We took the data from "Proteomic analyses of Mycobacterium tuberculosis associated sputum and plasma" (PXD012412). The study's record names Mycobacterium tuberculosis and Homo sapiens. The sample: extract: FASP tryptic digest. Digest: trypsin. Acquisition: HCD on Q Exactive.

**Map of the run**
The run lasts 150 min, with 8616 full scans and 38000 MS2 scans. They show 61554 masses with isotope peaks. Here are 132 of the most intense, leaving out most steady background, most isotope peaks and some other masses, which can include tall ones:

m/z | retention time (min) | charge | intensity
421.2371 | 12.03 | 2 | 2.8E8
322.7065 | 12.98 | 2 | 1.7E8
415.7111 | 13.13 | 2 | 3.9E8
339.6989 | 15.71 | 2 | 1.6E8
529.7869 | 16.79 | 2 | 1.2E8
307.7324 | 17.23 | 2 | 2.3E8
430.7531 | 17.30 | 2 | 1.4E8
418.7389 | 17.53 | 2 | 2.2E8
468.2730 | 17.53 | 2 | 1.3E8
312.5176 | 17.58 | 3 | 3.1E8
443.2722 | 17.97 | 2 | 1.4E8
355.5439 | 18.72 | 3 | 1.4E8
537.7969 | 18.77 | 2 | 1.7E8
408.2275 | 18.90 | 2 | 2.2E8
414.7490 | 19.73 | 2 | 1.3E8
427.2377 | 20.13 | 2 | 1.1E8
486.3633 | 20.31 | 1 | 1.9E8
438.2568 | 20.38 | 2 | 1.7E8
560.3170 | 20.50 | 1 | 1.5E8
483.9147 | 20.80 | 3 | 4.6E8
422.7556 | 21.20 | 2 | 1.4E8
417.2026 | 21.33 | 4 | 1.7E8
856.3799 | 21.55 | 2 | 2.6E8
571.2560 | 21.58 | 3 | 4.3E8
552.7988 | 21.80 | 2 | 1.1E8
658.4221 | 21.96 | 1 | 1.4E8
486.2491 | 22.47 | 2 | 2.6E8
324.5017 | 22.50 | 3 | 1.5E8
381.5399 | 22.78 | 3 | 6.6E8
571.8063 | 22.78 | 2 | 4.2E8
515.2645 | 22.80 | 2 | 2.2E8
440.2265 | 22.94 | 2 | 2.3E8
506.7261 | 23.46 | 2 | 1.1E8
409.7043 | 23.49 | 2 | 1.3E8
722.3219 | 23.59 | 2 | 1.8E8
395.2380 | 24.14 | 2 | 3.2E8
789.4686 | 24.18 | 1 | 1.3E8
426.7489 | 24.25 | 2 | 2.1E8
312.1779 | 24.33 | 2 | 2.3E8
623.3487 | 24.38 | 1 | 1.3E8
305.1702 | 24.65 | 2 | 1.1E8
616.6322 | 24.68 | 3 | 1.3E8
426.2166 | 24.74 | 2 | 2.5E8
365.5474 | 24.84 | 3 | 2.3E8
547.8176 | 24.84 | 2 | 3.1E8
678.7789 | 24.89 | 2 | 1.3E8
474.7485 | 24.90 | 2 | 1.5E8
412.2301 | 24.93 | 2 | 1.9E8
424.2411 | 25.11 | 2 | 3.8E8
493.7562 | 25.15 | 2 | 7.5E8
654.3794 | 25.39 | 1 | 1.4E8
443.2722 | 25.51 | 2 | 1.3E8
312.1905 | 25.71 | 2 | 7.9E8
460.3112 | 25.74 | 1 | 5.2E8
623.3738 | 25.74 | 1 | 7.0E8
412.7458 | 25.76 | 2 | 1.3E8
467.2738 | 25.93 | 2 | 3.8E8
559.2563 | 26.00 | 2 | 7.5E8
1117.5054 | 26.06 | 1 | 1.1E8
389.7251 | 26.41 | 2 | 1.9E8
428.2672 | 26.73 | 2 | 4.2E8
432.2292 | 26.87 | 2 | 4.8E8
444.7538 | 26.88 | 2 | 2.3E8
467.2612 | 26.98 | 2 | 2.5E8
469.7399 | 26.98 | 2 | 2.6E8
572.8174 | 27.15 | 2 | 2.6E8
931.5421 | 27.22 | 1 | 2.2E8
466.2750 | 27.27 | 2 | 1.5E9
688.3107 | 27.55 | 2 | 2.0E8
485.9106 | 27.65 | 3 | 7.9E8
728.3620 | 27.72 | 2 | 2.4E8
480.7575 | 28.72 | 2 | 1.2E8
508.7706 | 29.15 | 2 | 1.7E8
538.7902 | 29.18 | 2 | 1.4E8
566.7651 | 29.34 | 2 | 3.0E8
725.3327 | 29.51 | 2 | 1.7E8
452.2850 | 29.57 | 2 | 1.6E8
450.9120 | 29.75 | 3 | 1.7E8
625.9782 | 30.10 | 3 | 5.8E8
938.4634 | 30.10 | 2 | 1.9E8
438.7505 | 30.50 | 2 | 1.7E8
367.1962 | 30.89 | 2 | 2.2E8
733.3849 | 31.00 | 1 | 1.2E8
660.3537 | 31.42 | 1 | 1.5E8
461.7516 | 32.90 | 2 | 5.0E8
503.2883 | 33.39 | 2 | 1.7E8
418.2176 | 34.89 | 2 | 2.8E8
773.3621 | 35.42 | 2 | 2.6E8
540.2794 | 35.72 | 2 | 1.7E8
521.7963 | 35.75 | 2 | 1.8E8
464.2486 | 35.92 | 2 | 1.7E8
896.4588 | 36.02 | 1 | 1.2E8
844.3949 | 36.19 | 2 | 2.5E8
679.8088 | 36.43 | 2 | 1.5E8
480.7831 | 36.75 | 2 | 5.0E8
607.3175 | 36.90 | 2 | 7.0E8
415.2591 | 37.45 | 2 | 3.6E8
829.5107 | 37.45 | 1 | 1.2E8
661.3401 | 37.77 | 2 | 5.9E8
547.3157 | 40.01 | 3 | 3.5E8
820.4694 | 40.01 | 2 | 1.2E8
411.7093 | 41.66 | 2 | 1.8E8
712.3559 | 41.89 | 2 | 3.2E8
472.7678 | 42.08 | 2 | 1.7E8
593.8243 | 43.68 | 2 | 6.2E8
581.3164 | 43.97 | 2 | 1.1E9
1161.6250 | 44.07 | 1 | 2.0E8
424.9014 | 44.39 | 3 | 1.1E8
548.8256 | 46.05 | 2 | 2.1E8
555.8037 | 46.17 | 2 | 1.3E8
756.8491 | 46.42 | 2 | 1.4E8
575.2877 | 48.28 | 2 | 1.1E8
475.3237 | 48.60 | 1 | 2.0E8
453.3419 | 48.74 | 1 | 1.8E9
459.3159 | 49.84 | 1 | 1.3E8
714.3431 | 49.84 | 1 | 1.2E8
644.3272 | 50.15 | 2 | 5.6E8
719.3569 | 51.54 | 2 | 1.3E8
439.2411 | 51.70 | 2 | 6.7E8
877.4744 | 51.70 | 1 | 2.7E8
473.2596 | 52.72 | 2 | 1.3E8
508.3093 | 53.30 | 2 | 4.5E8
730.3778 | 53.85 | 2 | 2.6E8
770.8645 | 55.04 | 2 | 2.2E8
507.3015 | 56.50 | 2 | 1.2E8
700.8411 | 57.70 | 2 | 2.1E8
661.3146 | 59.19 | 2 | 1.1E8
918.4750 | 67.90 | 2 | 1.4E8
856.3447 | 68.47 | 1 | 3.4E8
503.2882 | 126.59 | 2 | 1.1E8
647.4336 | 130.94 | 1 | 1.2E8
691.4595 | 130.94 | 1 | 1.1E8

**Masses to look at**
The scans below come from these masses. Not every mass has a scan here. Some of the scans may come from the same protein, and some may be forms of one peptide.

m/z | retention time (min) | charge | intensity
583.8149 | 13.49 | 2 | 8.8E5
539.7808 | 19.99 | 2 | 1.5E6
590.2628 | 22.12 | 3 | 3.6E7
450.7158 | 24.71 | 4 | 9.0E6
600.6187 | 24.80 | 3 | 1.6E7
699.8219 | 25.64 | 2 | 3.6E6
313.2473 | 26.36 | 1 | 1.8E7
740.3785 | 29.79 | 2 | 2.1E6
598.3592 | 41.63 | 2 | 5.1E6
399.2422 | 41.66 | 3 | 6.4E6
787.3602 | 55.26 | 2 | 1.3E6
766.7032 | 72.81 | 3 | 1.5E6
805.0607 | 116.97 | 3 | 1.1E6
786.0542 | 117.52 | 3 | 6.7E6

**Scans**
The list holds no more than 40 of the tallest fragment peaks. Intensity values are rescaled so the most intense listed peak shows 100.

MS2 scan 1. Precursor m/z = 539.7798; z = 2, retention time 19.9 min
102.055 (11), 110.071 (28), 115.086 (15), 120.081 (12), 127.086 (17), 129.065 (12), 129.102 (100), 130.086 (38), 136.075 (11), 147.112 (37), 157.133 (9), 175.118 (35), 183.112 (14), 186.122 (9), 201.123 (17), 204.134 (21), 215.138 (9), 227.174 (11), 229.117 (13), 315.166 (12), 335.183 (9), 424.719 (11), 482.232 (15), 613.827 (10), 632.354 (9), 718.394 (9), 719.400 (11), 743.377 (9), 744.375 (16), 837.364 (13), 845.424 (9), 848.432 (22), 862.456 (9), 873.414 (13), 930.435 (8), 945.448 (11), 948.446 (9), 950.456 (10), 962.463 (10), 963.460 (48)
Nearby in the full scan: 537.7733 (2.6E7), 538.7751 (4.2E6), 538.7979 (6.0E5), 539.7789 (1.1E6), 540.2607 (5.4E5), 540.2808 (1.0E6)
Interpreted peaks: 147.11 = y1 +K, 837.36 = y7, 950.46 = y8 +L, 744.38 = b6, 129.10 = y1-H2O, 130.09 = y1-NH3
Call: KLC(+57.02)DNLSTK
Match probability: 99%
From: Vitamin D-binding protein (GC, P02774)

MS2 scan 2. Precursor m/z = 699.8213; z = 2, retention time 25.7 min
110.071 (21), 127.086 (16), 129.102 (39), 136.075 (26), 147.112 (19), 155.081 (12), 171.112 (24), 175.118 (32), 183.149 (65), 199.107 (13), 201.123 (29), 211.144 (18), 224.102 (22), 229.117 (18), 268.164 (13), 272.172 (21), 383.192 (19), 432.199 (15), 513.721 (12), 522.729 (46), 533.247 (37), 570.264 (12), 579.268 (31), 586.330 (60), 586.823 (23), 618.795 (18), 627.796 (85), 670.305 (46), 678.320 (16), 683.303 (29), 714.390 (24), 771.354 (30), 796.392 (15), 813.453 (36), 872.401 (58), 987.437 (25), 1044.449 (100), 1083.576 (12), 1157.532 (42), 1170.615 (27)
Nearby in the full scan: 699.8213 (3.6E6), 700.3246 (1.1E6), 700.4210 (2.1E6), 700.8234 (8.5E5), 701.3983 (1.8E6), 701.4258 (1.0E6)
Interpreted peaks: 175.12 = y1 +R, 272.17 = y2 +P, 432.20 = y3 +C(+57.02), 533.25 = y4 +T, 670.31 = y5 +H, 771.35 = y6 +T, 872.40 = y7 +T, 987.44 = y8 +D, 1044.45 = y9 +G, 522.73 = y9²⁺, 1157.53 = y10 +L, 579.27 = y10²⁺, 627.80 = y11²⁺ +P, 513.72 = y9-H2O²⁺, 570.26 = y10-H2O²⁺, 618.80 = y11-H2O²⁺, 224.10 = b2-H2O, 171.11 = LG internal, 183.15 = PL-CO internal, 211.14 = PL internal, 268.16 = PLG internal, 383.19 = PLGD internal, 110.07 = Imm-H
Call: (+43.01)-TPLGDTTHTC(+57.02)PR
Match probability: 90%
From: Immunoglobulin heavy constant gamma 3 (IGHG3, P01860)

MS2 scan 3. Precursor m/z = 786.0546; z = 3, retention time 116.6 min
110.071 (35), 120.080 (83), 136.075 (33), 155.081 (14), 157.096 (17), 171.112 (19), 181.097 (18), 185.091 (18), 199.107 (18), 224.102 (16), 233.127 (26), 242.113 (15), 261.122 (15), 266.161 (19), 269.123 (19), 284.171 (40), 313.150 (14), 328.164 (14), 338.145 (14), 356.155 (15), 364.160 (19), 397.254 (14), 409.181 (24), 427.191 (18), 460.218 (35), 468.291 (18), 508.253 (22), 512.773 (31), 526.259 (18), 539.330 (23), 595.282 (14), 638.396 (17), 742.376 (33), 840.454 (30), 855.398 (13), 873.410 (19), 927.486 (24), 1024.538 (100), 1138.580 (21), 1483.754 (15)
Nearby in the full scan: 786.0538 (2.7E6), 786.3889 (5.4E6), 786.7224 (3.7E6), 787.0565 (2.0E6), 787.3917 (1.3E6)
Interpreted peaks: 284.17 = y2 +HK, 397.25 = y3 +L, 468.29 = y4 +A, 539.33 = y5 +A, 638.40 = y6 +V, 840.45 = y8 +SD, 927.49 = y9 +S, 1024.54 = y10 +P, 512.77 = y10²⁺, 1138.58 = y11 +N, 1483.75 = y14 +PTF, 742.38 = y14²⁺, 269.12 = b4, 356.16 = b5 +S, 427.19 = b6 +A, 526.26 = b7 +V, 873.41 = b10 +SPY, 266.16 = y2-H2O, 338.15 = b5-H2O, 409.18 = b6-H2O, 508.25 = b7-H2O, 595.28 = b8-H2O, 855.40 = b10-H2O, 155.08 = GP internal, 157.10 = SP-CO internal, 171.11 = AV internal, 181.10 = PT-H2O internal, 185.09 = SP internal, 199.11 = PT internal, 224.10 = PGS-H2O internal, 233.13 = PY-CO internal, 242.11 = PGS internal, 261.12 = PY internal, 313.15 = PGSA internal, 460.22 = PTFN internal, 110.07 = Imm-H, 120.08 = Imm-F, 136.08 = Imm-Y
Call: GGPGSAVSPYPTFNPSSDVAALHK
Match probability: 99%
From: Annexin A1 (ANXA1, P04083)

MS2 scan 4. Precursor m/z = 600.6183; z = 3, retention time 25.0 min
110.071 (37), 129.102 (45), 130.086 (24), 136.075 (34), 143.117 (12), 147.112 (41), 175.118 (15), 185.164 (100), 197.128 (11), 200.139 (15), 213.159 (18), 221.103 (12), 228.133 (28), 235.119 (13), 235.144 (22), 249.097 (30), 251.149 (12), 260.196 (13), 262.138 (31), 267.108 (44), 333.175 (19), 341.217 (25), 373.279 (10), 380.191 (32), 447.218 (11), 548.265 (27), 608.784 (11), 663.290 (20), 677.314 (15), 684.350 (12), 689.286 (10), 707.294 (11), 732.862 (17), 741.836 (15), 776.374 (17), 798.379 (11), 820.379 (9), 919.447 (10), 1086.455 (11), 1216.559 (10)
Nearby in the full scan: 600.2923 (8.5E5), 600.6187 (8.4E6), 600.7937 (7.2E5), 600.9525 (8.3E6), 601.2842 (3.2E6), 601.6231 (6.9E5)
Interpreted peaks: 147.11 = y1 +K, 820.38 = b7, 919.45 = b8 +V, 129.10 = y1-H2O, 130.09 = y1-NH3
Call: QTSDFLQVC(+57.02)NDTLEK isolated at M+2
Match probability: 55%
Could also be: EVMAEFSDAVTEETLK isolated at M+1 (confidence 15%)
Another sequence also explains some of the peaks.
From: Coiled-coil domain-containing protein 73 (CCDC73, Q6ZRK6), if the peptide is right

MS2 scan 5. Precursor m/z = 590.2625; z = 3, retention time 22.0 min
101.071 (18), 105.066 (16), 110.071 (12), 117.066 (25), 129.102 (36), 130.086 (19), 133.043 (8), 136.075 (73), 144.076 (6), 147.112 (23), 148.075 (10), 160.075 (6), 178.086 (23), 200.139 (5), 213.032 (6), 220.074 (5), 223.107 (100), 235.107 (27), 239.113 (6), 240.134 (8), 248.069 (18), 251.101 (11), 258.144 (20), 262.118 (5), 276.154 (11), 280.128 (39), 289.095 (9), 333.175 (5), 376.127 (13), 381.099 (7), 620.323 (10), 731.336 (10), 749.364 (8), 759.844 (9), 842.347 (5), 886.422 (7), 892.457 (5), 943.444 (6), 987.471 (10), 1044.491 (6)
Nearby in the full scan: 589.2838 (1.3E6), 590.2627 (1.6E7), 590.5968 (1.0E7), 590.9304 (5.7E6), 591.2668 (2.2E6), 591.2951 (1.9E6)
Interpreted peaks: 147.11 = y1 +K, 276.15 = y2 +E, 620.32 = y6, 749.36 = y7 +E, 943.44 = y8 +H(+57.02), 1044.49 = y9 +T, 759.84 = y13²⁺, 251.10 = b2 +SY, 129.10 = y1-H2O, 130.09 = y1-NH3, 258.14 = y2-H2O, 223.11 = a2, 220.07 = SC(+57.02)-CO internal, 248.07 = SC(+57.02) internal, 289.10 = C(+57.02)Q internal, 376.13 = SC(+57.02)Q internal, 101.07 = Imm-Q, 110.07 = Imm-H, 133.04 = Imm-C(cam), 136.08 = Imm-Y
Call: SYSC(+57.02)QVTH(+57.02)EGSTVEK
Match probability: 65%
From: Immunoglobulin lambda-1 light chain (P0DOX8) (or a close relative), if the peptide is right

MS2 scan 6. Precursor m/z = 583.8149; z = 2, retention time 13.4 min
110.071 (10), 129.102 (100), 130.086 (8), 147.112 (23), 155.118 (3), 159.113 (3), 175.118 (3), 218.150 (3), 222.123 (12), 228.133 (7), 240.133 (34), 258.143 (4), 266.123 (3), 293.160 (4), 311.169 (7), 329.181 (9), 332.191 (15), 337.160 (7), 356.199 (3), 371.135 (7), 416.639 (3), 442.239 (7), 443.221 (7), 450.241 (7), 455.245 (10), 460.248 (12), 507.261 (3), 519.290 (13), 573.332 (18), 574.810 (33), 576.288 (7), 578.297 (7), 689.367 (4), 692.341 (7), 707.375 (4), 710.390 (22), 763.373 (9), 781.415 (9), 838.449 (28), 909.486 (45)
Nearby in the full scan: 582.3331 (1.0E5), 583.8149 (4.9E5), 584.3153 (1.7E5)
Interpreted peaks: 147.11 = y1 +K, 218.15 = y2 +A, 332.19 = y4 +GG, 460.25 = y5 +Q, 573.33 = y6 +L, 710.39 = y7 +H, 838.45 = y9 +GA, 909.49 = y10 +A, 455.25 = y10²⁺, 519.29 = y11²⁺ +K, 258.14 = b2 +EK, 329.18 = b3 +A, 707.38 = b7, 129.10 = y1-H2O, 130.09 = y1-NH3, 443.22 = y5-NH3, 240.13 = b2-H2O, 311.17 = b3-H2O, 576.29 = b6-H2O, 689.37 = b7-H2O, 574.81 = prec-H2O²⁺, 266.12 = GAH internal, 337.16 = AGAH internal, 450.24 = AHLQ internal, 110.07 = Imm-H
Call: EKAGAHLQGGAK
Match probability: 99%
From: Glyceraldehyde-3-phosphate dehydrogenase (GAPDH, P04406)

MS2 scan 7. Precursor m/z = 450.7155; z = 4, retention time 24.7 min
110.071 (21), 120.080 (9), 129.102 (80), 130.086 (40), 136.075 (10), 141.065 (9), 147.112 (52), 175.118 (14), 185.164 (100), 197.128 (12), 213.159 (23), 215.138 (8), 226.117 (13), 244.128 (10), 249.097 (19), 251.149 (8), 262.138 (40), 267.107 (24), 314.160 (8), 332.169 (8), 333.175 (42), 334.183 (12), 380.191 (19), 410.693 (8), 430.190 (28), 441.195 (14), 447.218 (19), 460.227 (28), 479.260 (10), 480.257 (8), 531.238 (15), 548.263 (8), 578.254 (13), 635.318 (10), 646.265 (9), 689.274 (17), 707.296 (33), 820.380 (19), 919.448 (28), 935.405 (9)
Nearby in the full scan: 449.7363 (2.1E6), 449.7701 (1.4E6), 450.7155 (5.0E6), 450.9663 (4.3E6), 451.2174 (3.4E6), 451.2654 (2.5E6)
Interpreted peaks: 147.11 = y1 +K, 820.38 = b7, 919.45 = b8 +V, 129.10 = y1-H2O, 130.09 = y1-NH3, 120.08 = Imm-F
Call: QTSDFLQVC(+57.02)NDTLEK isolated at M+2
Match probability: 55%
From: Coiled-coil domain-containing protein 73 (CCDC73, Q6ZRK6), if the peptide is right

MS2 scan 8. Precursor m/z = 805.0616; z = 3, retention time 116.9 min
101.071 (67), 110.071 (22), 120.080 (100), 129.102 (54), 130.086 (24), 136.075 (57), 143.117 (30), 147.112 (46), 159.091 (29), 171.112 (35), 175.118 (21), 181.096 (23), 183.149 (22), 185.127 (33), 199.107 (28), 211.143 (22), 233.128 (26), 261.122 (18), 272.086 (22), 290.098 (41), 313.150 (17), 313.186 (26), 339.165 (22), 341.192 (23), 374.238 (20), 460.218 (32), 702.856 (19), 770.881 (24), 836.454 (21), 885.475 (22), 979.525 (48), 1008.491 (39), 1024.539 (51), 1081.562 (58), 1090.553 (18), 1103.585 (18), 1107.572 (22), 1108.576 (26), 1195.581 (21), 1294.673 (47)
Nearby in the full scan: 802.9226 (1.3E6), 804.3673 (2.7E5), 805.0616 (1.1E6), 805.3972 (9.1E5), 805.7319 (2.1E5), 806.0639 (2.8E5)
Interpreted peaks: 147.11 = y1 +K, 341.19 = y2 +H(+57.02), 1081.56 = y10, 770.88 = y14²⁺, 129.10 = y1-H2O, 130.09 = y1-NH3, 272.09 = SSD-H2O internal, 290.10 = SSD internal, 313.15 = PGSA internal, 460.22 = PTFN internal, 110.07 = Imm-H, 120.08 = Imm-F, 136.08 = Imm-Y
Call: GGPGSAVSPYPTFNPSSDVAALH(+57.02)K
Match probability: 40%
From: Annexin A1 (ANXA1, P04083), if the peptide is right

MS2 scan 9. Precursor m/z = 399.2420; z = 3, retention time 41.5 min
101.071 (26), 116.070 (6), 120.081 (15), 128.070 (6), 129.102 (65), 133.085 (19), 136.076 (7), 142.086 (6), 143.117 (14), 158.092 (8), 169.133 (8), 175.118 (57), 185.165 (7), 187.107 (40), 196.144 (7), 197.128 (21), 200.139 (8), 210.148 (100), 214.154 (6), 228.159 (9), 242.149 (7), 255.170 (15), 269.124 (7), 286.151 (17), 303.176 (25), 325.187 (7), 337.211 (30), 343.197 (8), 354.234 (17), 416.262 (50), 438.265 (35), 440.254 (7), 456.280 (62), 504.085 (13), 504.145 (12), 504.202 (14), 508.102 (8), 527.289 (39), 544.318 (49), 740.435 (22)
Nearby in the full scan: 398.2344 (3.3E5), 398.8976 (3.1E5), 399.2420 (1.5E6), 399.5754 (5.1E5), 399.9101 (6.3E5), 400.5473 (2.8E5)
Interpreted peaks: 175.12 = y1 +R, 303.18 = y2 +Q, 416.26 = y3 +L, 544.32 = y4 +Q, 740.44 = y6 +PV, 343.20 = b3 +DVK, 456.28 = b4 +L, 158.09 = y1-NH3, 286.15 = y2-NH3, 527.29 = y4-NH3, 325.19 = b3-H2O, 438.27 = b4-H2O, 187.11 = a2, 169.13 = PV-CO internal, 197.13 = PV internal, 214.15 = QL-CO internal, 242.15 = QL internal, 101.07 = Imm-Q
Call: DVKLPVQLQR
Match probability: 99%
From: Stomatin (STOM, P27105)

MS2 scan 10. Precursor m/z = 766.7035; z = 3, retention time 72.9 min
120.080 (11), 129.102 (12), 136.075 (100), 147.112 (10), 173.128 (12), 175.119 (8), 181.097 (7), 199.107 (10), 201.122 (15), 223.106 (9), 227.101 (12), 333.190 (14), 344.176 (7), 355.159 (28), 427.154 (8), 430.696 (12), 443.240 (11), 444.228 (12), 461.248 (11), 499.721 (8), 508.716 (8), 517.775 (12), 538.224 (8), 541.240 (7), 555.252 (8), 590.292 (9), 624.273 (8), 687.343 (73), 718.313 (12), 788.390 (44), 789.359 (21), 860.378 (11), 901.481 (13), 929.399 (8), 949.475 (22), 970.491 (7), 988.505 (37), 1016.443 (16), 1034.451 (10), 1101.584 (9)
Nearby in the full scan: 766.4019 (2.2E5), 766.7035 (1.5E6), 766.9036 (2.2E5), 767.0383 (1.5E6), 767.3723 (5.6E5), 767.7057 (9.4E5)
Interpreted peaks: 147.11 = y1 +K, 333.19 = y2 +W, 461.25 = y3 +Q, 590.29 = y4 +E, 687.34 = y5 +P, 344.18 = y5²⁺, 788.39 = y6 +T, 901.48 = y7 +L, 988.51 = y8 +S, 1101.58 = y9 +L, 427.15 = b4, 555.25 = b5 +K, 718.31 = b6 +Y, 789.36 = b7 +A, 860.38 = b8 +A, 430.70 = b8²⁺, 1034.45 = b10 +SS, 129.10 = y1-H2O, 443.24 = y3-H2O, 444.23 = y3-NH3, 970.49 = y8-H2O, 538.22 = b5-NH3, 929.40 = b9-H2O, 1016.44 = b10-H2O, 508.72 = b10-H2O²⁺, 173.13 = LS-CO internal, 181.10 = TP-H2O internal, 199.11 = TP internal, 201.12 = LS internal, 227.10 = PE internal, 355.16 = PEQ internal, 541.24 = PEQW internal, 136.08 = Imm-Y
Call: (-17.03)-QSNNKYAASSYLSLTPEQWK
Match probability: 99%
From: Immunoglobulin lambda-1 light chain (P0DOX8) (or a close relative)

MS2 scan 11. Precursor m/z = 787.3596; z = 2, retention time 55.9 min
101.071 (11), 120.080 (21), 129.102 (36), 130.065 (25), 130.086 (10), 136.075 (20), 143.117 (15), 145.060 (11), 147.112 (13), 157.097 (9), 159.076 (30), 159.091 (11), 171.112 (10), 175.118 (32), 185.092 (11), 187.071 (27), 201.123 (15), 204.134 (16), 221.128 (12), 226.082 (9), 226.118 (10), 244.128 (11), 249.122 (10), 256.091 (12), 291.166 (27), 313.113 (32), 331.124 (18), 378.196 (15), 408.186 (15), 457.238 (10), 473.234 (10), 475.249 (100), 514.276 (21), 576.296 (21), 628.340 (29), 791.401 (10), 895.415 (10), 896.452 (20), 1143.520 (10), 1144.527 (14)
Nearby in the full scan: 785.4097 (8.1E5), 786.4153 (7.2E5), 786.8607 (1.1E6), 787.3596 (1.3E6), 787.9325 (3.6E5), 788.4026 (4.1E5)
Interpreted peaks: 175.12 = y1 +R
Call: KSEEGNVHDGC(+57.02)KGR isolated at M+1
Match probability: 60%
Could also be: NSATGMESSKSM(+15.99)TVK (confidence 10%)
Another sequence also explains some of the peaks.
From: Probable beta-1,3-galactosyl-O-glycosyl-glycoprotein beta-1,6-N-acetylglucosaminyltransferase 7 (GCNT7, Q6ZNI0), if the peptide is right

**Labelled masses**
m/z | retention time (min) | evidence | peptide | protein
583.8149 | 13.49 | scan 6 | EKAGAHLQGGAK | GAPDH
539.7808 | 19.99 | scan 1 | KLC(+57.02)DNLSTK | GC
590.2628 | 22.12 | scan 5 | SYSC(+57.02)QVTH(+57.02)EGSTVEK (uncertain) | Immunoglobulin lambda-1 light chain (P0DOX8) (or a close relative), if the peptide is right
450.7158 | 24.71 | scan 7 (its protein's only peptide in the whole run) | QTSDFLQVC(+57.02)NDTLEK isolated at M+2 (uncertain) | CCDC73, if the peptide is right (rests on one peptide)
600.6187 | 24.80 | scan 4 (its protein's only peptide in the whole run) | QTSDFLQVC(+57.02)NDTLEK isolated at M+2 (uncertain) | CCDC73, if the peptide is right (rests on one peptide)
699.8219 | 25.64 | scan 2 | (+43.01)-TPLGDTTHTC(+57.02)PR | IGHG3
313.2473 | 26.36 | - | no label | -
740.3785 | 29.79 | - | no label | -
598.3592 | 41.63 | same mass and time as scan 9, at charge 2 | DVKLPVQLQR | STOM
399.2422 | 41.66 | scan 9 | DVKLPVQLQR | STOM
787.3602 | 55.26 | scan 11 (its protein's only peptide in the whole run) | KSEEGNVHDGC(+57.02)KGR isolated at M+1 (uncertain) | GCNT7, if the peptide is right (rests on one peptide)
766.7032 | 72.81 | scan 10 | (-17.03)-QSNNKYAASSYLSLTPEQWK | Immunoglobulin lambda-1 light chain (P0DOX8) (or a close relative)
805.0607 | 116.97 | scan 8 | GGPGSAVSPYPTFNPSSDVAALH(+57.02)K (only a guess) | ANXA1, if the peptide is right
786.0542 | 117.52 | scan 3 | GGPGSAVSPYPTFNPSSDVAALHK | ANXA1